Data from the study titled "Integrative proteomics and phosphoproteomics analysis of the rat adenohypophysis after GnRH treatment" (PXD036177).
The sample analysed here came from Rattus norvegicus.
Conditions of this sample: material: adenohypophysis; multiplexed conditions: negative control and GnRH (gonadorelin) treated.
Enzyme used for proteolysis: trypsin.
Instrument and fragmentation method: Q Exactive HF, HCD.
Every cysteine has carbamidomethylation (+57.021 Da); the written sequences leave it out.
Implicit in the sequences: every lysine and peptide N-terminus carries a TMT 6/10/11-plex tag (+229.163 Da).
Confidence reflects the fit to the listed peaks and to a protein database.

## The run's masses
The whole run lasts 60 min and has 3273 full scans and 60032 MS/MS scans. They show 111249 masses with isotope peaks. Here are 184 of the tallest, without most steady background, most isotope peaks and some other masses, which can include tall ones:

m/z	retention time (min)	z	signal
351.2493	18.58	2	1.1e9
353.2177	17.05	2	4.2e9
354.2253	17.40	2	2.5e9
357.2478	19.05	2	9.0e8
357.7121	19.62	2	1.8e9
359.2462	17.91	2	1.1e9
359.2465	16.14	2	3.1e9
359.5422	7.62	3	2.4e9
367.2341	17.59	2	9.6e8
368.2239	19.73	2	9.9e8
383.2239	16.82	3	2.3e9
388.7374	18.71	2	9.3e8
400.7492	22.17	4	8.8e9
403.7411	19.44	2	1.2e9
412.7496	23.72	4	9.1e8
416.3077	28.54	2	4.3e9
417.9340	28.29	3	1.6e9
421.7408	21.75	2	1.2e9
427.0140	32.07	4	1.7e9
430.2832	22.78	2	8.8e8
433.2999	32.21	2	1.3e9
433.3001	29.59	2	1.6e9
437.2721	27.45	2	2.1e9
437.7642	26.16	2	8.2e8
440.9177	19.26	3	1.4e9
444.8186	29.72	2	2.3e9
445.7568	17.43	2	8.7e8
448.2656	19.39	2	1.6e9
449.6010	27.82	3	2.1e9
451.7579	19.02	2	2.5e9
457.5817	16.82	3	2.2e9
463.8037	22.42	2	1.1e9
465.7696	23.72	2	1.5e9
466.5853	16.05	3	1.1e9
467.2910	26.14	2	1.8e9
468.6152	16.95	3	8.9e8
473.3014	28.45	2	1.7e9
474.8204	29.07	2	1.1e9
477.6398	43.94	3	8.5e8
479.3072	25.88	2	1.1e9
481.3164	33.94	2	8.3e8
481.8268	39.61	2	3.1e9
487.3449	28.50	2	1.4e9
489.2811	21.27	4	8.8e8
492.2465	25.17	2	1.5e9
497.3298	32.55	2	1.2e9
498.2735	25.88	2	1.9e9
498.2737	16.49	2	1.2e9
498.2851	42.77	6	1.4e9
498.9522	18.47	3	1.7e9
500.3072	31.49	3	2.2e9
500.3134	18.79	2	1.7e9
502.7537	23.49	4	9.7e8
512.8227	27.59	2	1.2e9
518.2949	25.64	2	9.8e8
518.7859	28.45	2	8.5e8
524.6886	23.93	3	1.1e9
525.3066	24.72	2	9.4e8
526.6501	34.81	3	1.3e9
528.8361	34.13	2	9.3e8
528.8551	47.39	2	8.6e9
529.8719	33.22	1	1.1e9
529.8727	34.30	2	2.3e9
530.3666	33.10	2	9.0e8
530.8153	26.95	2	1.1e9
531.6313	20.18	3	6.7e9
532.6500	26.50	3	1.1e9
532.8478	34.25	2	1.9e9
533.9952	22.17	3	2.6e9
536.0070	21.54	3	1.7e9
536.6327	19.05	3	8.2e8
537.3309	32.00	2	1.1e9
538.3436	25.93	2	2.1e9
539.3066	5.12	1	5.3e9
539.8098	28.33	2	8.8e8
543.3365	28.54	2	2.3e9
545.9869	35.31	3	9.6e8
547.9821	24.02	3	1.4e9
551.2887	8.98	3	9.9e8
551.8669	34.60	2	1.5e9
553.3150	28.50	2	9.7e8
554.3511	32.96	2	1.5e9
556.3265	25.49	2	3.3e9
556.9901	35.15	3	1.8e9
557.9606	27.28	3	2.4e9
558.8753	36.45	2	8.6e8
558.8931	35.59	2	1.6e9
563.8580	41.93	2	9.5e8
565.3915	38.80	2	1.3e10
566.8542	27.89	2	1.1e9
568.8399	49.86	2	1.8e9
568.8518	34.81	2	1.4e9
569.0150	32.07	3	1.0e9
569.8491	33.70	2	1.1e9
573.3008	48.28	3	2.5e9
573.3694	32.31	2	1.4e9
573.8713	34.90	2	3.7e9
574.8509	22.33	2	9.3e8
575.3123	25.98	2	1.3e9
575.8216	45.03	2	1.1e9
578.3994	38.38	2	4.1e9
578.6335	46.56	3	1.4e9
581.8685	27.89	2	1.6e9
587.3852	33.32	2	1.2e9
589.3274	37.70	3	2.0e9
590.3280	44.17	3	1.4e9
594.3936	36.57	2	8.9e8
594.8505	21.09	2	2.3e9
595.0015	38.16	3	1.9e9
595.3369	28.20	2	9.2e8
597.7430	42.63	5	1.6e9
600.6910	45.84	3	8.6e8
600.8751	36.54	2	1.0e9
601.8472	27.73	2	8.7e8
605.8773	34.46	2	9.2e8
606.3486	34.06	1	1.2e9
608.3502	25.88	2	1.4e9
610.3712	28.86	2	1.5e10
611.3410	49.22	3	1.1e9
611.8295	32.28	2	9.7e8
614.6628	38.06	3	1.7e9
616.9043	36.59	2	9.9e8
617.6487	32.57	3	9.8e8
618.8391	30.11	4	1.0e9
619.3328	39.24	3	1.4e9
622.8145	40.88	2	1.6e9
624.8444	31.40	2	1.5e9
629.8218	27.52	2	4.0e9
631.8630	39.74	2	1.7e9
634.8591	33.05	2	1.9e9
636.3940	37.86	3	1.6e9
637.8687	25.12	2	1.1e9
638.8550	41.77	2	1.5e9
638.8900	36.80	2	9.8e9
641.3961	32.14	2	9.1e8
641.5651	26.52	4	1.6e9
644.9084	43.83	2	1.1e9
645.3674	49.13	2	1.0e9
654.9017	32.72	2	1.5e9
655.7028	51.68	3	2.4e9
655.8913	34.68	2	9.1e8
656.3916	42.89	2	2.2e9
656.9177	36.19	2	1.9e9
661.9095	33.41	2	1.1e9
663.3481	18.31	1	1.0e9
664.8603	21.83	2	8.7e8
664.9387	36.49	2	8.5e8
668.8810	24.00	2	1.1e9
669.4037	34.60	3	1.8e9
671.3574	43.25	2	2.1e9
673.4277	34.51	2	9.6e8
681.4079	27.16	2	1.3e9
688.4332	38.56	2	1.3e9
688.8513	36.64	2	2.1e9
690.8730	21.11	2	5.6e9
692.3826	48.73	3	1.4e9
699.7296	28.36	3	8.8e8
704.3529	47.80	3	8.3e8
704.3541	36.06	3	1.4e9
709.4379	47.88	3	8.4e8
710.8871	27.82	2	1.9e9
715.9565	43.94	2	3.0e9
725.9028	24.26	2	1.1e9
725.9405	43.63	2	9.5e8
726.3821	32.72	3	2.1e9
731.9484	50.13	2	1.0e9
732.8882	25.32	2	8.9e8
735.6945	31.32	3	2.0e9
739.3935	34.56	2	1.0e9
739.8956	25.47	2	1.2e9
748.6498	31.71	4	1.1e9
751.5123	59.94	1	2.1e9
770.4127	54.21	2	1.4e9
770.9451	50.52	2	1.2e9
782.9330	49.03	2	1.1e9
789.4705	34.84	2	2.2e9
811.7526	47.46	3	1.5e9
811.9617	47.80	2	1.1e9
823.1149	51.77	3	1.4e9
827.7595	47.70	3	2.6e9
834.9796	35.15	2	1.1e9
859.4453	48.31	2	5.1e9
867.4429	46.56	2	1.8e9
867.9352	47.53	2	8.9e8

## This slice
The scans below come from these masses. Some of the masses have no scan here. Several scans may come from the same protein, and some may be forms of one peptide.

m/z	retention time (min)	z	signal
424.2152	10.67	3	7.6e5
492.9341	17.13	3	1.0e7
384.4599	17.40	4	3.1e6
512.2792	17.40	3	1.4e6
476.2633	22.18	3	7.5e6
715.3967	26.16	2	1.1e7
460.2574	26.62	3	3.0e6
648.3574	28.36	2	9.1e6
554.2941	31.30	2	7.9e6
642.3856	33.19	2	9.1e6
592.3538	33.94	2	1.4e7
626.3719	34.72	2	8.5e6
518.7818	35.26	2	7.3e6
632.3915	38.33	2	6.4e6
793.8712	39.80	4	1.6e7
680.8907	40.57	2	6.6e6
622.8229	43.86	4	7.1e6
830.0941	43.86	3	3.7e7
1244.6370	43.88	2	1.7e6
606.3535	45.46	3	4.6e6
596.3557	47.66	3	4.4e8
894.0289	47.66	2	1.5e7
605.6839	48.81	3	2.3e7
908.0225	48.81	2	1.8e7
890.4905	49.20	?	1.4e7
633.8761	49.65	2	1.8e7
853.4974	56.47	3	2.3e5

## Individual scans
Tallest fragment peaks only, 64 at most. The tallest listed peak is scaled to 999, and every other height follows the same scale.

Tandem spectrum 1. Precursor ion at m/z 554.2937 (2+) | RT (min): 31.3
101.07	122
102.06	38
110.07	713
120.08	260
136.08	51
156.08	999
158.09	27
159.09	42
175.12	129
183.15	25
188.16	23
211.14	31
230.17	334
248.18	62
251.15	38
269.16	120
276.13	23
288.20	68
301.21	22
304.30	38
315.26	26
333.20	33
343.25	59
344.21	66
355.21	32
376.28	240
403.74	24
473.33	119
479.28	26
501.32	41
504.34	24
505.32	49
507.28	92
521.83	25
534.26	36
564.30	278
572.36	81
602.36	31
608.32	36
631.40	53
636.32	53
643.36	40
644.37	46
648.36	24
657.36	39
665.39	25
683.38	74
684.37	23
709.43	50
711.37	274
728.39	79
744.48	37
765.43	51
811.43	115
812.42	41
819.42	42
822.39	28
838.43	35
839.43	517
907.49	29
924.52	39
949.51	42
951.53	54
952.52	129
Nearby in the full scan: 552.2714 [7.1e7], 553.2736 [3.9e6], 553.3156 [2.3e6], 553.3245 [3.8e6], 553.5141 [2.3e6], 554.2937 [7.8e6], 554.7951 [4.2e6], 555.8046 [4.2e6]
Annotated peaks:
Q immonium: 101.07
H immonium: 110.07
F immonium: 120.08
Y immonium: 136.08
y1: 156.08
intact tag: 230.17
y2-H2O: 251.15
y2: 269.16
int(FQ): 276.13
b1: 344.21
a2: 479.28
b2: 507.28
b3: 564.30
a4: 683.38
b4: 711.37
a5: 811.43
b5-NH3: 822.39
b5: 839.43
a6: 924.52
b6: 952.52
Peptide: NYGFQIH [very high]

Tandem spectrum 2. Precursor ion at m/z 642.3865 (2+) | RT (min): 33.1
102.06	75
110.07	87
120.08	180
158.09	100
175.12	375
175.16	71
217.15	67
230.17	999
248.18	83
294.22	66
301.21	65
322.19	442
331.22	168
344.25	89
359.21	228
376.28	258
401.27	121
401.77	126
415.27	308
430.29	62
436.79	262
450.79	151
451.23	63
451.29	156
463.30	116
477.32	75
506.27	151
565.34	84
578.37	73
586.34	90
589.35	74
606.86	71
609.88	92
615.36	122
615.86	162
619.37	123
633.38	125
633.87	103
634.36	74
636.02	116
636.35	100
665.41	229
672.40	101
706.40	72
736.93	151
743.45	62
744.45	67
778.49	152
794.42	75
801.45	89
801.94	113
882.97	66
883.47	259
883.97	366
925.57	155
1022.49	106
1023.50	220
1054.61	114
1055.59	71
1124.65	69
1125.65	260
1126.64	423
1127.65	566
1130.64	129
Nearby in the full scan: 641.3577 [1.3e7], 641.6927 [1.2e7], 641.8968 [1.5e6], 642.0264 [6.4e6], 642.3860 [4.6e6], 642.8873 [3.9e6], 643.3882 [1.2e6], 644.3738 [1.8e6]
Annotated peaks:
E immonium: 102.06
F immonium: 120.08
intact tag: 230.17
a1: 331.22
b1: 359.21
y1: 376.28
y2: 477.32
b2: 506.27
y3: 578.37
b3: 619.37
precursor-H2O++: 633.38
precursor-NH3++: 633.87
y4: 665.41
b4: 706.40
y5: 778.49
y6: 925.57
Peptide: EFLSTTK [very high]

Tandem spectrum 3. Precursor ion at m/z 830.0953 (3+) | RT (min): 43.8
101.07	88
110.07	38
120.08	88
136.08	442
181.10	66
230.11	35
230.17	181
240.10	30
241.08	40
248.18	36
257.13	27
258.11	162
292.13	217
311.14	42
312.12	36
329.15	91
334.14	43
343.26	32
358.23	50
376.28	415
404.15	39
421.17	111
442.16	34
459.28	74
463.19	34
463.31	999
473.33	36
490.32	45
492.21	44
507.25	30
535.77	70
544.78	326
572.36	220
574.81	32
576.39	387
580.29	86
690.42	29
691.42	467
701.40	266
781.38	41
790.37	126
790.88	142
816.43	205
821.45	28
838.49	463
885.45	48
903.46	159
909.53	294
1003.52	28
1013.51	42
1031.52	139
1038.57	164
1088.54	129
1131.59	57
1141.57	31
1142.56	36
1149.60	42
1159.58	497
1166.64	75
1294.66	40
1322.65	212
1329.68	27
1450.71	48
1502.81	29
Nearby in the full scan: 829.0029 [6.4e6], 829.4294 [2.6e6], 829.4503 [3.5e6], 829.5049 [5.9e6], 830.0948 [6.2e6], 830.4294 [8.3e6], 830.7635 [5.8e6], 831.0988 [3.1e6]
Annotated peaks:
Q immonium: 101.07
F immonium: 120.08
Y immonium: 136.08
int(QE-CO): 230.11
intact tag: 230.17
int(QE-H2O): 240.10
int(QGA): 257.13
int(QE): 258.11
int(YQ): 292.13
int(QEA-H2O): 311.14
int(QEA): 329.15
int(AFD): 334.14
b1: 358.23
y1: 376.28
int(YQE): 421.17
b2: 459.28
int(EAFD): 463.19
y2: 463.31
int(AYQE): 492.21
b3: 572.36
y8-H2O++: 574.81
y3: 576.39
y4: 691.42
b4: 701.40
b5: 816.43
y5: 838.49
b6-H2O: 885.45
b6: 903.46
y6: 909.53
a7: 1003.52
b7-H2O: 1013.51
b7: 1031.52
y7: 1038.57
b8: 1088.54
a9: 1131.59
b9-H2O: 1141.57
b9-NH3: 1142.56
y8-NH3: 1149.60
b9: 1159.58
y8: 1166.64
b10: 1322.65
y9: 1329.68
b11: 1450.71
Peptide: QTIEN(+0.98)SQGAYQEAFDISK [very high]

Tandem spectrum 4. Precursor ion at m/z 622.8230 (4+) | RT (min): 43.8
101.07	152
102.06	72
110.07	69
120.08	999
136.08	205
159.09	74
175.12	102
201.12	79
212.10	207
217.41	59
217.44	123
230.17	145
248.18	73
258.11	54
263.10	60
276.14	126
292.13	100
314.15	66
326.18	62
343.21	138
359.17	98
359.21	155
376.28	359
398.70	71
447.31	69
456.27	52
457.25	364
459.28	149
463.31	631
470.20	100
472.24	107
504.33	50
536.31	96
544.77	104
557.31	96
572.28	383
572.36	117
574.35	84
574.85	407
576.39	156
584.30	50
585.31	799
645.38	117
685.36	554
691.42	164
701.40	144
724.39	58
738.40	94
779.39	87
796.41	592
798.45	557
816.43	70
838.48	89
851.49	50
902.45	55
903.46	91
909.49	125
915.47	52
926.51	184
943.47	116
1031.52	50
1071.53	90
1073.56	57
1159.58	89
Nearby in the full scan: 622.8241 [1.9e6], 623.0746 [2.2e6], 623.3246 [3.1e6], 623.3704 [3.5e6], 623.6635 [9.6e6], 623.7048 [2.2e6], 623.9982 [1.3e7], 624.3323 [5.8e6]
Same neutral mass as scan 3, at another charge and at about the same time. Shared peaks include scan 3's b6, b7, b9, y1, y2, y3, y4 and y5.
Annotated peaks:
Q immonium: 101.07
E immonium: 102.06
F immonium: 120.08
Y immonium: 136.08
intact tag: 230.17
int(GAY): 292.13
y1: 376.28
b2: 459.28
y2: 463.31
b3: 572.36
y3: 576.39
y4: 691.42
b4: 701.40
b5: 816.43
y5: 838.48
b6: 903.46
b7: 1031.52
b9: 1159.58
Peptide: QTIEN(+0.98)SQGAYQEAFDISK [very high]

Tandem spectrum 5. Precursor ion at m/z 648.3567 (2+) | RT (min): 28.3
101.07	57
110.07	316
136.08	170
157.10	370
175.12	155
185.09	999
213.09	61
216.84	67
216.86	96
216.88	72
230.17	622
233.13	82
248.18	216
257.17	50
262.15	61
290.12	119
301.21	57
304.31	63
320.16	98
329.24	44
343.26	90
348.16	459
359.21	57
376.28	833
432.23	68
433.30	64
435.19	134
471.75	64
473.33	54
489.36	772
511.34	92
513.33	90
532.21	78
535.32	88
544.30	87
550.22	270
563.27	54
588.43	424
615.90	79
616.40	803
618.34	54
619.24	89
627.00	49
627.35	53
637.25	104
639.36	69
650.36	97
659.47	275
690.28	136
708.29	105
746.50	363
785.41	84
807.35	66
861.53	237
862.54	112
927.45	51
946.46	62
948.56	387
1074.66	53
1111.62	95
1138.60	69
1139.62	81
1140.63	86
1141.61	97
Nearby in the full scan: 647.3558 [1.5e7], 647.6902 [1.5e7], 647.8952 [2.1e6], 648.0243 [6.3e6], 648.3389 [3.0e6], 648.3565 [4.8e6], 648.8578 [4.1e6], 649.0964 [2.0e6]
Annotated peaks: no assignments
Peptide: no peptide assigned

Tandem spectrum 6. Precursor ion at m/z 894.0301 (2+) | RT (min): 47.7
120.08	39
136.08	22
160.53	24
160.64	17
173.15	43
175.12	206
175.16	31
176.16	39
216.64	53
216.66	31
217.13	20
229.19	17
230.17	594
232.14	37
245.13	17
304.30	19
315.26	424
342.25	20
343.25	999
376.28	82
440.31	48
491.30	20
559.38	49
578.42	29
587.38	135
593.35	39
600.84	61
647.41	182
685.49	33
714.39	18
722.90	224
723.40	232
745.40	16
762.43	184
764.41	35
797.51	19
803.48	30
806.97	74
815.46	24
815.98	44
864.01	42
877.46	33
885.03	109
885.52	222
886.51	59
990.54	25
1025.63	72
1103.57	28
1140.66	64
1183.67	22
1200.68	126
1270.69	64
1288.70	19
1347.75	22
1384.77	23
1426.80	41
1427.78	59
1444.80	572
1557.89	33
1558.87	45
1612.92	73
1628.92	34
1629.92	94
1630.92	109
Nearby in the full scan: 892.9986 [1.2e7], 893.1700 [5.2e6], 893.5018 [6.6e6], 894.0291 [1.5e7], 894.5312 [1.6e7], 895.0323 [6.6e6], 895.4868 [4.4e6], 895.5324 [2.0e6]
Annotated peaks:
F immonium: 120.08
y1: 175.12
int(PF-CO): 217.13
intact tag: 230.17
int(PF): 245.13
a1: 315.26
b1: 343.25
b2: 440.31
a3: 559.38
b3: 587.38
y8++: 600.84
y3: 647.41
y10-NH3++: 714.39
y10++: 722.90
y10++ M+1: 723.40
y4-NH3: 745.40
y4: 762.43
b5: 797.51
b10++: 806.97
y5: 877.46
precursor-H2O++: 885.03
precursor-NH3++: 885.52
y6: 990.54
b7: 1025.63
b8: 1140.66
y8: 1200.68
y9: 1347.75
y10-H2O: 1426.80
y10-NH3: 1427.78
y10: 1444.80
Peptide: LPFPIIDDKDR [very high]

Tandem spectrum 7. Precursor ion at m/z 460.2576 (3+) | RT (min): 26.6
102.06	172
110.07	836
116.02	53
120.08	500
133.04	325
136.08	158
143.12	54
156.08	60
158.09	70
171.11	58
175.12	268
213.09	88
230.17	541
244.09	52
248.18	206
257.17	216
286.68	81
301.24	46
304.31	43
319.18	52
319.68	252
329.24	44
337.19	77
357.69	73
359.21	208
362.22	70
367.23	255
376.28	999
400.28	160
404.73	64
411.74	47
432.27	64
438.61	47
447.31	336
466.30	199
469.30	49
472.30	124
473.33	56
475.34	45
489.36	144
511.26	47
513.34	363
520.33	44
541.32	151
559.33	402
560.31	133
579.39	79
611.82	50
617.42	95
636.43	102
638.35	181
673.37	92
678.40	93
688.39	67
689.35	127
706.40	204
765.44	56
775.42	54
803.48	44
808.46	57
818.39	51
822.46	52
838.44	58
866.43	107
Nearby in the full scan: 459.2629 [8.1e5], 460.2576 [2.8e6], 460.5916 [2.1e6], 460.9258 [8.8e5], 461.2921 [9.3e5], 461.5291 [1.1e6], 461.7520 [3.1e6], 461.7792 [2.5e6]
Annotated peaks:
E immonium: 102.06
H immonium: 110.07
F immonium: 120.08
C(cam) immonium: 133.04
intact tag: 230.17
y2++: 257.17
y3++: 337.19
b1: 359.21
y1: 376.28
b2: 472.30
y2: 513.34
b3-H2O: 541.32
b3: 559.33
y3: 673.37
a4: 678.40
b4-H2O: 688.39
b4: 706.40
b5: 866.43
Peptide: EISFCHK [very high]

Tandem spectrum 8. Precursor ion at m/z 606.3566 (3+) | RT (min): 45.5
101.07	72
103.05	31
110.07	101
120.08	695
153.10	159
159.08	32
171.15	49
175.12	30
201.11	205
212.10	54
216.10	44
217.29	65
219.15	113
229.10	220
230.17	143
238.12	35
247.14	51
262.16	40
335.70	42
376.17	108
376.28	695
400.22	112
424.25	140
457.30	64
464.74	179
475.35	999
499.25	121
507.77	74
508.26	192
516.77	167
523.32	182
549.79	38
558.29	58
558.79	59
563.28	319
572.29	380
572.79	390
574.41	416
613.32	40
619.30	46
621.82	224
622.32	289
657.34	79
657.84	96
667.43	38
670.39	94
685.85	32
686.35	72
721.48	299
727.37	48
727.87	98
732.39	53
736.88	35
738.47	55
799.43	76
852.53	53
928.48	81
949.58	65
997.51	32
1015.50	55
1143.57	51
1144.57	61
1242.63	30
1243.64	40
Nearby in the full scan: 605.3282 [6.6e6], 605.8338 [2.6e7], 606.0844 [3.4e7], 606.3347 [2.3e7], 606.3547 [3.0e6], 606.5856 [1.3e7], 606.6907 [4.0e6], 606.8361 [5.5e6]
Annotated peaks:
Q immonium: 101.07
H immonium: 110.07
y1: 175.12
intact tag: 230.17
b2: 457.30
y5: 619.30
b4: 667.43
y6: 732.39
b5: 738.47
Peptide: QVPIAPLHLSLEDR [moderate]
Further peaks fit a co-eluting peptide: GHVFEESQVAGTPMFVVK, 4+, precursor 605.83. Ions: y1 376.28, b2 424.25, y2 475.35, b3 523.32, y3 574.41, b4 670.39, y4 721.48, b5 799.43, b6 928.48, y6 949.58, b7 1015.50, b8 1143.57, b9 1242.63

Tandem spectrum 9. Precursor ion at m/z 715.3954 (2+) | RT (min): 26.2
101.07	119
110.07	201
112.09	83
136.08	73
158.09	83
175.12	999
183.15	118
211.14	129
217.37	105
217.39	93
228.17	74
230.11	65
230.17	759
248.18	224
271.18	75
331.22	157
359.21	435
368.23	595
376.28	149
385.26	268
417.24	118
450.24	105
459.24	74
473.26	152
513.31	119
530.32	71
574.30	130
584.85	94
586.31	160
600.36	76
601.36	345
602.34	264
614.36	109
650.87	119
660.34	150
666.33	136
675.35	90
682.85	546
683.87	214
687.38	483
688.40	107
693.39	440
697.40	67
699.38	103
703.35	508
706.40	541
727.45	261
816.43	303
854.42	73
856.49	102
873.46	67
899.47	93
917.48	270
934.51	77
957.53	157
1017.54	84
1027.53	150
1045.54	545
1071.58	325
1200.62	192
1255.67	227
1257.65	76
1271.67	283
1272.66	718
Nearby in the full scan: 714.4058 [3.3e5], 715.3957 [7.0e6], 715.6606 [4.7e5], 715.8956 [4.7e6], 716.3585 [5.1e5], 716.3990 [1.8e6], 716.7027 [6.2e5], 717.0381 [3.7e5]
Annotated peaks:
Q immonium: 101.07
R-NH3 immonium: 112.09
y1-NH3: 158.09
y1: 175.12
int(PL-CO): 183.15
int(PL): 211.14
int(TQ): 230.11
intact tag: 230.17
y2-NH3: 271.18
a1: 331.22
b1: 359.21
y3-NH3: 368.23
y3: 385.26
b2: 473.26
y4: 513.31
b3: 574.30
y5: 614.36
a4: 675.35
b4: 703.35
precursor-H2O++: 706.40
y6: 727.45
b5: 816.43
y7: 856.49
b6-H2O: 899.47
b6: 917.48
y8: 957.53
a7: 1017.54
b7-H2O: 1027.53
b7: 1045.54
y9: 1071.58
b9: 1255.67
Peptide: ENTELTQPLR [very high]

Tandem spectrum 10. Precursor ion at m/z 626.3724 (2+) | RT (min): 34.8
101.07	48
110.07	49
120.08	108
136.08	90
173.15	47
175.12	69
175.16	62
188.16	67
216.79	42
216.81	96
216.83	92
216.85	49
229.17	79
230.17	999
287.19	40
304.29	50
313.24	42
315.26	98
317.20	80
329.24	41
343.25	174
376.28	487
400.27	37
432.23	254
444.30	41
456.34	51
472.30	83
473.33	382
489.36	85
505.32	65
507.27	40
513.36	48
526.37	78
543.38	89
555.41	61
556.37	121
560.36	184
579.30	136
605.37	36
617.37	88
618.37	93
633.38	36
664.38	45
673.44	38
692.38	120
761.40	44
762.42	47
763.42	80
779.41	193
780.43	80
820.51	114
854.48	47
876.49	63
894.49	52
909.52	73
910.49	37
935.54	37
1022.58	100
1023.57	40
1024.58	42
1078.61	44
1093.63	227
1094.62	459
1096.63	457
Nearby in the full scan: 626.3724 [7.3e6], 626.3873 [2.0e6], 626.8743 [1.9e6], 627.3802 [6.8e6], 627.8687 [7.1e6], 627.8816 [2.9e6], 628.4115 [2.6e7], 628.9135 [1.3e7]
Annotated peaks:
F immonium: 120.08
intact tag: 230.17
b1: 317.20
y1: 376.28
b2: 432.23
y2: 473.33
y3: 560.36
b3: 579.30
precursor-H2O++: 617.37
y4: 673.44
b4: 692.38
b5-H2O: 761.40
b5: 779.41
y5: 820.51
y6: 935.54
Peptide: SDFLSPK [very high]

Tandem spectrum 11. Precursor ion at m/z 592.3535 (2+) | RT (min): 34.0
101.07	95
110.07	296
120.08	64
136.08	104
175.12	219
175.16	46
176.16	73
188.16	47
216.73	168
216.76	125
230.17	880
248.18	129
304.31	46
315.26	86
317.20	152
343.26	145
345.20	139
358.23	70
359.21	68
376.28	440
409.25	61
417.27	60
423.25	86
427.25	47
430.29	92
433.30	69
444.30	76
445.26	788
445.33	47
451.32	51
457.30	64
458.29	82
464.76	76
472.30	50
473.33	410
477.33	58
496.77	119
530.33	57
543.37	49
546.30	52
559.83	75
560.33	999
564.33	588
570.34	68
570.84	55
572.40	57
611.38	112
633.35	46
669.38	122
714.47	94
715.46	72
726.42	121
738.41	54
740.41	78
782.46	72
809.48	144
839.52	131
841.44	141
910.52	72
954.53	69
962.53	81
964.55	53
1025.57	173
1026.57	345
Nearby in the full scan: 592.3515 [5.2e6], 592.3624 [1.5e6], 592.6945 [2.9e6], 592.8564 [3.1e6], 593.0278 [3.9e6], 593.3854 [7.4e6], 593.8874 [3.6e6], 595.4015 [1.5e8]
Annotated peaks:
Q immonium: 101.07
y1: 175.12
intact tag: 230.17
a1: 317.20
b1: 345.20
a2: 430.29
b2: 458.29
b4: 669.38
y6: 726.42
b5: 782.46
y7: 839.52
b6: 910.52
Peptide: DLPNIQVR [high]

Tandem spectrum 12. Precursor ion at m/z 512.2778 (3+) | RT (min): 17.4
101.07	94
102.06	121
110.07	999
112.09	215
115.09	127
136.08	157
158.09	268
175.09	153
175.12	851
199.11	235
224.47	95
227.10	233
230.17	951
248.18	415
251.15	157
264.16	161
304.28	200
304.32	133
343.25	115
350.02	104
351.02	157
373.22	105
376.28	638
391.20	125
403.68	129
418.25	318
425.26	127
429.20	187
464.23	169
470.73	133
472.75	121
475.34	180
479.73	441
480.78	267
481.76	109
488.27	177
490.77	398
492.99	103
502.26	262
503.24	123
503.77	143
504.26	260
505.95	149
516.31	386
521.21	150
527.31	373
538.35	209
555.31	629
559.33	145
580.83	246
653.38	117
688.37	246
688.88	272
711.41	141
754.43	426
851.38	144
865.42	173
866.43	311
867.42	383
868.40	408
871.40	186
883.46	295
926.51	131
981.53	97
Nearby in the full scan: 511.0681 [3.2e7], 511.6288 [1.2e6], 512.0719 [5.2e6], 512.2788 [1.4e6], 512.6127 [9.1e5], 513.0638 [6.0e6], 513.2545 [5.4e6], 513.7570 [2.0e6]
Annotated peaks:
E immonium: 102.06
H immonium: 110.07
R-NH3 immonium: 112.09
y1-NH3: 158.09
y1: 175.12
intact tag: 230.17
b5++: 391.20
b2: 418.25
y3: 425.26
y8-H2O++: 481.76
y8++: 490.77
a3: 527.31
y4: 538.35
b3: 555.31
y5: 653.38
y6: 754.43
y7-NH3: 866.43
y7: 883.46
Peptide: TSHPETDILHR [very high]

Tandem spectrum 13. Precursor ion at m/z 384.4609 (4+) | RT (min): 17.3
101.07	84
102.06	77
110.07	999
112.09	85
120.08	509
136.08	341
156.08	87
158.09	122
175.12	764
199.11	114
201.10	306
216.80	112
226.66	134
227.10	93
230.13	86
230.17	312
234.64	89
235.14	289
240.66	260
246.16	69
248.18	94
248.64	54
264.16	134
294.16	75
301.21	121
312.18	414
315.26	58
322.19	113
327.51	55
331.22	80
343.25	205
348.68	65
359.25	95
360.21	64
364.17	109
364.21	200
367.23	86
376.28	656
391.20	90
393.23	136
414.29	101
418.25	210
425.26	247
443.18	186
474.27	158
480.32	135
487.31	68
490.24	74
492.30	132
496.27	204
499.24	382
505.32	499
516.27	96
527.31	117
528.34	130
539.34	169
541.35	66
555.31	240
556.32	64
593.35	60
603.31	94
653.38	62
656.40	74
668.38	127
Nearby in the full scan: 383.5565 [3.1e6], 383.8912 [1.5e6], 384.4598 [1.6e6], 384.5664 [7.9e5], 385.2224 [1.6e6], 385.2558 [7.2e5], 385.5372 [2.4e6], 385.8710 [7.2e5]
The same neutral mass as scan 12, at another charge and at about the same time. The peaks in common include scan 12's b2, b3, b5++, y1 and y3.
Annotated peaks:
E immonium: 102.06
H immonium: 110.07
R-NH3 immonium: 112.09
y1-NH3: 158.09
y1: 175.12
intact tag: 230.17
y2: 312.18
y8+++: 327.51
b1: 331.22
int(HPE): 364.17
b5++: 391.20
b2: 418.25
y3: 425.26
int(PETD): 443.18
b7-H2O++: 490.24
b7++: 499.24
a3: 527.31
b3: 555.31
Peptide: TSHPETDILHR [very high]

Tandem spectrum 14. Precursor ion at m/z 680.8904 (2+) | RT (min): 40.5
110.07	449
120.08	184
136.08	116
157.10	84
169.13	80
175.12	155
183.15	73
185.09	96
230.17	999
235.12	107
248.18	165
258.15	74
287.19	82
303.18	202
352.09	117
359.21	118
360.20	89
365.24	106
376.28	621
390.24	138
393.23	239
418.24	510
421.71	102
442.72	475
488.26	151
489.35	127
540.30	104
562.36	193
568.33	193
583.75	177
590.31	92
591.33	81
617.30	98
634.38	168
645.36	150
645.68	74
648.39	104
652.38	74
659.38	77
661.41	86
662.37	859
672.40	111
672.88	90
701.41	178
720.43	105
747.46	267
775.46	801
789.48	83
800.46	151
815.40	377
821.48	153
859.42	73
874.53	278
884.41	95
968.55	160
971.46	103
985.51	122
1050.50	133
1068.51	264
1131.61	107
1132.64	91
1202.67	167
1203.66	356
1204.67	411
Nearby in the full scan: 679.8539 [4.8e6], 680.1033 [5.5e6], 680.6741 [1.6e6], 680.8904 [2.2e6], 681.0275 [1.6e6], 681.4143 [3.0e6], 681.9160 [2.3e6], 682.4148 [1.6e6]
Annotated peaks:
F immonium: 120.08
Y immonium: 136.08
intact tag: 230.17
a1: 365.24
y1: 376.28
b1: 393.23
y2: 489.35
b2: 540.30
y4: 720.43
y5: 821.48
y6: 968.55
b6: 985.51
Peptide: YFTCALK [very high]

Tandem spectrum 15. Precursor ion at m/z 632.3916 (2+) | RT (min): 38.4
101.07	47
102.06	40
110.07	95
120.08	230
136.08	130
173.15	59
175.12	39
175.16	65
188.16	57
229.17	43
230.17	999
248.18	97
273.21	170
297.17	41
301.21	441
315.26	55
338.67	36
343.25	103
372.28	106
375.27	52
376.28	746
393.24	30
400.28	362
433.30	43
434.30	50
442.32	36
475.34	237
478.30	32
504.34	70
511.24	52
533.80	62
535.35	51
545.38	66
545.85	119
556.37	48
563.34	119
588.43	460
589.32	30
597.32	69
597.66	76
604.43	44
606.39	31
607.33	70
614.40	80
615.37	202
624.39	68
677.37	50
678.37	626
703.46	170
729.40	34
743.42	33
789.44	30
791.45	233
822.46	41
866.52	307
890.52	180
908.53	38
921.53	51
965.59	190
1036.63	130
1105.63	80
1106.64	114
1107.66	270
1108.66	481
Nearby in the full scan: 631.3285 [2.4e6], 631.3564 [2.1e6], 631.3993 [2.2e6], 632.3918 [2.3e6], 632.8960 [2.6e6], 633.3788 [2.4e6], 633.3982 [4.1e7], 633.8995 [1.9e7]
Annotated peaks:
E immonium: 102.06
intact tag: 230.17
a1: 315.26
b1: 343.25
y1: 376.28
b2: 442.32
y2: 475.34
y3: 606.39
b5: 789.44
y5: 822.46
y6: 921.53
Peptide: LVSEMVK [high]

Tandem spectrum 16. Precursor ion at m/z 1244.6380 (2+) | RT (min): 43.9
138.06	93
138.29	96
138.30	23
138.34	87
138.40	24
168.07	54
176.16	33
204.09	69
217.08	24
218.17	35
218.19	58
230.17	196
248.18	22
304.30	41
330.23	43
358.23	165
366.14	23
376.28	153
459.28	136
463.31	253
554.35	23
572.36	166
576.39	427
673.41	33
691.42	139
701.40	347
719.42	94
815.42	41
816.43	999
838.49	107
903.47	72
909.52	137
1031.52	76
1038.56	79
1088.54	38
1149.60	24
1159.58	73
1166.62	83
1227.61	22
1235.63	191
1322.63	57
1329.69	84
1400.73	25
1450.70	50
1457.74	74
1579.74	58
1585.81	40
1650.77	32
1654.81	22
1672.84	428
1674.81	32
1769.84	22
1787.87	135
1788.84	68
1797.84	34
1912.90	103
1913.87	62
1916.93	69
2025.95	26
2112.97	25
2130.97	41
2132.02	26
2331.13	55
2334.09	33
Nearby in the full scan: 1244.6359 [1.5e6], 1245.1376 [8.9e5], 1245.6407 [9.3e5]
Same neutral mass as scan 4, at another charge and at about the same time. The peaks in common include scan 4's b6, b7, b9, y1, y2, y3, y4 and y5.
Annotated peaks:
intact tag: 230.17
a1: 330.23
b1: 358.23
y1: 376.28
b2: 459.28
y2: 463.31
b3-H2O: 554.35
b3: 572.36
y3: 576.39
y4-H2O: 673.41
y4: 691.42
b4: 701.40
b5: 816.43
y5: 838.49
b6: 903.47
y6: 909.52
b7: 1031.52
b8: 1088.54
y8-NH3: 1149.60
b9: 1159.58
y8: 1166.62
precursor-H2O++: 1235.63
b10: 1322.63
y9: 1329.69
y10: 1400.73
b11: 1450.70
y11: 1457.74
b12: 1579.74
y12: 1585.81
b13: 1650.77
y13: 1672.84
y14-H2O: 1769.84
y14: 1787.87
b14: 1797.84
b16: 2025.95
Peptide: QTIEN(+0.98)SQGAYQEAFDISK [very high]

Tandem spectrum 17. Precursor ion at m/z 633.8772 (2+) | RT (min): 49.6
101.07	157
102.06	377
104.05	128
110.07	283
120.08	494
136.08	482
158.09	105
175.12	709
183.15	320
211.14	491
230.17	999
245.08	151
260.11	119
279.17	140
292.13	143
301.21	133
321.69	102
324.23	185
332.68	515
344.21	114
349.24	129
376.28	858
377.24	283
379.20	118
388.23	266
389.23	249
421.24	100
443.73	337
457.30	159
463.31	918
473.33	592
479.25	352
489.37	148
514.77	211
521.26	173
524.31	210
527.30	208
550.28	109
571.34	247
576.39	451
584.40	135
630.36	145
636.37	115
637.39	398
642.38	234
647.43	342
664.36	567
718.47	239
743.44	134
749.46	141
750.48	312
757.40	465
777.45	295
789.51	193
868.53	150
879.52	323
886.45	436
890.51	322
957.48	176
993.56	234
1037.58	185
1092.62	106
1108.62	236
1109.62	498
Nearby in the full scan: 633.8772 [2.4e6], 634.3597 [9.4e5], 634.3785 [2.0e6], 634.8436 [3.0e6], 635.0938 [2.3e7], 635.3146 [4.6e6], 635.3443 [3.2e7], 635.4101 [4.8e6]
Annotated peaks:
E immonium: 102.06
F immonium: 120.08
y1-NH3: 158.09
y1: 175.12
intact tag: 230.17
a1: 349.24
b1: 377.24
y3: 388.23
b2: 524.31
y5: 630.36
b3: 637.39
y6: 743.44
b4: 750.48
b5: 879.52
y7: 890.51
b6: 993.56
b7: 1092.62
Peptide: FFLLENVR [very high]

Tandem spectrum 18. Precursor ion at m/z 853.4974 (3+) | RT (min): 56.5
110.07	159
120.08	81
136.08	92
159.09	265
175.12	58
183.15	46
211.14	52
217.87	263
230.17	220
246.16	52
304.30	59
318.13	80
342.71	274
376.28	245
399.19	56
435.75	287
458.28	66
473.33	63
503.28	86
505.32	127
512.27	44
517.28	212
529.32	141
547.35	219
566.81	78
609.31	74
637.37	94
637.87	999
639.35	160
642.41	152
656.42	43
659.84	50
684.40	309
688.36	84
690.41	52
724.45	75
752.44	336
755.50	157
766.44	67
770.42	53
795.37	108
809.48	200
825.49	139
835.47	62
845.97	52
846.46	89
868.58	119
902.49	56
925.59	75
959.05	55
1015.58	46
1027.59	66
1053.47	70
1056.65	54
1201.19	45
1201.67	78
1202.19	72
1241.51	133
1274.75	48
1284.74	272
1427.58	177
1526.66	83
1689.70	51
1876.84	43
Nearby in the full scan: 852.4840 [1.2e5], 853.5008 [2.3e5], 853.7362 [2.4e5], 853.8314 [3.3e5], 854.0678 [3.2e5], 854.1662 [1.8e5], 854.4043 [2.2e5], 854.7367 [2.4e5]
Annotated peaks:
intact tag: 230.17
y1: 376.28
b2: 458.28
y2: 505.32
b3: 529.32
y7++: 637.87
b4: 642.41
b5: 755.50
y11++: 845.97
y11++ M+1: 846.46
b6: 868.58
y12++: 902.49
b7: 925.59
y13++: 959.05
y14++: 1015.58
b15++: 1027.59
b8: 1056.65
y7: 1274.75
b10: 1284.74
Peptide: DLAILLGMLDPAEKDEK [very high]
Further peaks fit a co-eluting peptide: AFVHWYVGEGMEEGEFSEAR, 3+, precursor 853.73. Ions: y1 175.12, y2 246.16, b3 547.35, y5 609.31, b4 684.40, y7 795.37, y13 1427.58

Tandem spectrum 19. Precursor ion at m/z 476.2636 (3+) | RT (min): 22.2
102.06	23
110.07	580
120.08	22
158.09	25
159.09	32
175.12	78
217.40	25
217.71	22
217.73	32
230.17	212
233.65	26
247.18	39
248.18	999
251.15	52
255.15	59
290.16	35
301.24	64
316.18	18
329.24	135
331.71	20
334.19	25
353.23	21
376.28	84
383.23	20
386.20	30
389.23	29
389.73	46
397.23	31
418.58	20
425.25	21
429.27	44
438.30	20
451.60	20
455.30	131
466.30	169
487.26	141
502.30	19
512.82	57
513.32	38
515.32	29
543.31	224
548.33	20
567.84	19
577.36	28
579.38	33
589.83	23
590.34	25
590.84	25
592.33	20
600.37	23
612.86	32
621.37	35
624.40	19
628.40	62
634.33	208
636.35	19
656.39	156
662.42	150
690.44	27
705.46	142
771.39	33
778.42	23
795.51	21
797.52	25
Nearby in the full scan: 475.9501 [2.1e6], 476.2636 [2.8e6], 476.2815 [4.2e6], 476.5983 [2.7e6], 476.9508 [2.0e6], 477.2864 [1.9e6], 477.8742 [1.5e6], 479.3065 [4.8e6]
Annotated peaks:
H immonium: 110.07
F immonium: 120.08
y1-NH3: 158.09
y1: 175.12
intact tag: 230.17
y2-NH3: 255.15
y7++: 386.20
b6++: 397.23
b3: 429.27
y5: 487.26
a4: 515.32
b4: 543.31
a5: 628.40
y6: 634.33
b5: 656.39
y7: 771.39
Peptide: AAGNLHFGASPR [very high]

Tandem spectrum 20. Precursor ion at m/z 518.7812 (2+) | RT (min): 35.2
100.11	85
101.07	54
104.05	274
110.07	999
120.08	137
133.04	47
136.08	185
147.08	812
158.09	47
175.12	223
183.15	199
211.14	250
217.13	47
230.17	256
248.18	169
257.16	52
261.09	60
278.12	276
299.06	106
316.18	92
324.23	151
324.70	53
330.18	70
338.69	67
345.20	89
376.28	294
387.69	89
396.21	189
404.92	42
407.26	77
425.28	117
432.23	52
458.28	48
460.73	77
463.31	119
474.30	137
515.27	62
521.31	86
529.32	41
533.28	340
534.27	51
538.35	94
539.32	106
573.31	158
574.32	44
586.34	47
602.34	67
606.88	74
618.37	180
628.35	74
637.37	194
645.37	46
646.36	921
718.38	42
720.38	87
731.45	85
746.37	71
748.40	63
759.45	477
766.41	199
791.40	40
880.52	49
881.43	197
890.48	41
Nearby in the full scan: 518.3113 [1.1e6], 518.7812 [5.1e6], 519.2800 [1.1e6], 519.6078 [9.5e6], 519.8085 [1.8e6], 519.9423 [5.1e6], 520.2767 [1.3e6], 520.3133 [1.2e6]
Annotated peaks:
Q immonium: 101.07
M immonium: 104.05
y1: 147.08
intact tag: 230.17
y2-NH3: 261.09
y2: 278.12
b1: 345.20
b2: 432.23
b3-H2O: 515.27
b3: 533.28
a4: 618.37
b4-H2O: 628.35
b4: 646.36
a5: 731.45
b5: 759.45
b6: 890.48
Peptide: DSTLIMQ [very high]

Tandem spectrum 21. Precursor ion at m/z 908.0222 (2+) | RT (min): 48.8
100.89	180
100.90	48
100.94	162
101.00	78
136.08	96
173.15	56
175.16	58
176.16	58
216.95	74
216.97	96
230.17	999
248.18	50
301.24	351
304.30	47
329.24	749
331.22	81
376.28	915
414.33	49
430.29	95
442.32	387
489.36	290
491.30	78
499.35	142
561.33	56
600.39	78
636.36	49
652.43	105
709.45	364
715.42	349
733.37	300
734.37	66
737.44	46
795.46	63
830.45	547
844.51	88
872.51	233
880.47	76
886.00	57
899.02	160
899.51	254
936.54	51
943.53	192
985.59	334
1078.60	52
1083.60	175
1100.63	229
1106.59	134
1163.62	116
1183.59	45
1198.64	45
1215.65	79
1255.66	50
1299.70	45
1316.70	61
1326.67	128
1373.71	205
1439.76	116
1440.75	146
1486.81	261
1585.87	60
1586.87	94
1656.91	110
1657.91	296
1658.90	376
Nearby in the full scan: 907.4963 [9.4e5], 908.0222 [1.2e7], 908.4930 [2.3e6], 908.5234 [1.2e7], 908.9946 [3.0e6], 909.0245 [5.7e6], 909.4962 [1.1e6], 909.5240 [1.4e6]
Annotated peaks:
Y immonium: 136.08
intact tag: 230.17
a1: 301.24
b1: 329.24
y1: 376.28
a2: 414.33
b2: 442.32
y2: 489.36
b3: 499.35
b4: 600.39
y3: 652.43
y4: 709.45
b5: 715.42
b6: 830.45
y5: 872.51
precursor-H2O++: 899.02
precursor-NH3++: 899.51
b7: 943.53
y6: 985.59
a8: 1078.60
y7-NH3: 1083.60
y7: 1100.63
b8: 1106.59
b9: 1163.62
y8: 1215.65
y9: 1316.70
b10: 1326.67
y10: 1373.71
b11: 1439.76
y11: 1486.81
Peptide: VLGTDDLYGYLK [very high]
Further peaks fit a co-eluting peptide: TVMGDFAQFVDK, 2+, precursor 908.49. Ions: b2 430.29, y2 491.30, b3 561.33, b5 733.37, y4 737.44, y6 936.54, y8 1198.64

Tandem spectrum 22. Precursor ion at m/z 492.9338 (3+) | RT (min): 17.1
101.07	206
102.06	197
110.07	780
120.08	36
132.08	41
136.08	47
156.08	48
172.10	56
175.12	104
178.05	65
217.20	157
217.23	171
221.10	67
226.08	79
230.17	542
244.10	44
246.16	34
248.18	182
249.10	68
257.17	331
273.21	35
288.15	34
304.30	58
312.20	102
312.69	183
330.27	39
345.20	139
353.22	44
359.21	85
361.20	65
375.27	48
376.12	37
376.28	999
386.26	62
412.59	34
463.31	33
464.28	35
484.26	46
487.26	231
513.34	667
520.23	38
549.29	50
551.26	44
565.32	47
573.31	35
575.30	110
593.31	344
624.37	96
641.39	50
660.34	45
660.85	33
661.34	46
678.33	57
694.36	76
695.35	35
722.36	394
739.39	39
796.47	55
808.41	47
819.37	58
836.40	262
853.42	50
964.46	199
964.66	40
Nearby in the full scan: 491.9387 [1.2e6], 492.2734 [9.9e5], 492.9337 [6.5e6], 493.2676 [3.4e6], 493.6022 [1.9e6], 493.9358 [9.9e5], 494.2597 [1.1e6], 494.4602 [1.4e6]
Annotated peaks:
Q immonium: 101.07
E immonium: 102.06
H immonium: 110.07
F immonium: 120.08
intact tag: 230.17
y2++: 257.17
y3-NH3++: 312.69
b1: 345.20
y1: 376.28
y6-H2O++: 484.26
precursor-NH3+++: 487.26
y2: 513.34
b7++: 551.26
a3: 565.32
b3-H2O: 575.30
b3: 593.31
y3-NH3: 624.37
y3: 641.39
a4: 694.36
b4: 722.36
a5: 808.41
b5-NH3: 819.37
b5: 836.40
b6: 964.46
Peptide: DFTENQHK [very high]

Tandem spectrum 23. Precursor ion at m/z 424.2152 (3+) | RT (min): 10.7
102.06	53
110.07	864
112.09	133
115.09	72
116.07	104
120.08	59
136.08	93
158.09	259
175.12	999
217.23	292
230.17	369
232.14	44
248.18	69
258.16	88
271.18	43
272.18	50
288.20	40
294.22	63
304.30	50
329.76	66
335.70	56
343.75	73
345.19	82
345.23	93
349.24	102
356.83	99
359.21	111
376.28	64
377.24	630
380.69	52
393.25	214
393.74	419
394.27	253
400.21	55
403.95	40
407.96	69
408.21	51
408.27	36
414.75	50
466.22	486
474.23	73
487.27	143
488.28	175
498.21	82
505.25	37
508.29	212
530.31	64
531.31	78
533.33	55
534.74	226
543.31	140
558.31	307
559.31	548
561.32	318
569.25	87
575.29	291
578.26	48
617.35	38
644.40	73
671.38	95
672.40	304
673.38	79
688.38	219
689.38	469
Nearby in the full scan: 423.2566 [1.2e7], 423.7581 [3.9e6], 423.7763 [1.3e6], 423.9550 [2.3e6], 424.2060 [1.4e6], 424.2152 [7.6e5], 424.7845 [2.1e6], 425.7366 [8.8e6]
Annotated peaks: no assignments
Peptide: none found

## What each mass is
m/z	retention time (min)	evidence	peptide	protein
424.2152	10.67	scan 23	unknown	-
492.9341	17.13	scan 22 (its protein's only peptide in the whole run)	DFTENQHK	Usp8 (rests on one peptide)
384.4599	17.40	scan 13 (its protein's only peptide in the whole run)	TSHPETDILHR	Prr12 (rests on one peptide)
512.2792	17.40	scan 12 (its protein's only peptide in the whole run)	TSHPETDILHR	Prr12 (rests on one peptide)
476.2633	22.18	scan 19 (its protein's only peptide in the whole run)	AAGNLHFGASPR	Cers5 (rests on one peptide)
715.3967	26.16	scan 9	ENTELTQPLR	Afdn
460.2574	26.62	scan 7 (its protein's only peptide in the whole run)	EISFCHK	Nubp1 (rests on one peptide)
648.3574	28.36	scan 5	unknown	-
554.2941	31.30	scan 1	NYGFQIH	Mprip
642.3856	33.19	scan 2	EFLSTTK	Arhgap5
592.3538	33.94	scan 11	DLPNIQVR	Dnmt1
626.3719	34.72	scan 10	SDFLSPK	Mprip
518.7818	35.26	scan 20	DSTLIMQ	Ywhaq (or a close relative)
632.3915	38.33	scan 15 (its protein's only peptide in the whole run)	LVSEMVK	Ppp4r1 (rests on one peptide)
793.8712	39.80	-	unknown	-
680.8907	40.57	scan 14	YFTCALK	Cyld
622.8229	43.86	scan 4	QTIEN(+0.98)SQGAYQEAFDISK	Ywhaq
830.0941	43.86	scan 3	QTIEN(+0.98)SQGAYQEAFDISK	Ywhaq
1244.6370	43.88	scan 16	QTIEN(+0.98)SQGAYQEAFDISK	Ywhaq
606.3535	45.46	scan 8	QVPIAPLHLSLEDR (uncertain)	Mprip, if the peptide is right
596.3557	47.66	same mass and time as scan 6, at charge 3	LPFPIIDDKDR	Prdx6
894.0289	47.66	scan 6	LPFPIIDDKDR	Prdx6
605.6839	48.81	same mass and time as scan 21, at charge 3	VLGTDDLYGYLK	Csnk2a2
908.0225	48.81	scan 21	VLGTDDLYGYLK	Csnk2a2
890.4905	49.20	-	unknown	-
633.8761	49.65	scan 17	FFLLENVR	Dnmt1
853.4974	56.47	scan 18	DLAILLGMLDPAEKDEK	Prdx6

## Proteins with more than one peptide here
- Scans 1 and 10: 2 peptides of Myosin phosphatase Rho interacting protein (Mprip, A0A8I6A006). These scans cover residues 412-418 and 452-458 of its 2296 residues. Scan 8 may belong here too.
- Scans 3, 4, 16 and 20: 2 peptides of 14-3-3 protein theta (Ywhaq, P68255). These scans cover residues 140-157 and 213-219 of its 245 residues. 1 of the peptides could also come from a close relative.
- Scans 6 and 18: 2 peptides of Peroxiredoxin-6 (Prdx6, O35244). These scans cover residues 98-125 of its 224 residues.
- Scans 11 and 17: 2 peptides of DNA (cytosine-5)-methyltransferase 1 (Dnmt1, Q9Z330). These scans cover residues 1267-1274 and 1443-1450 of its 1622 residues.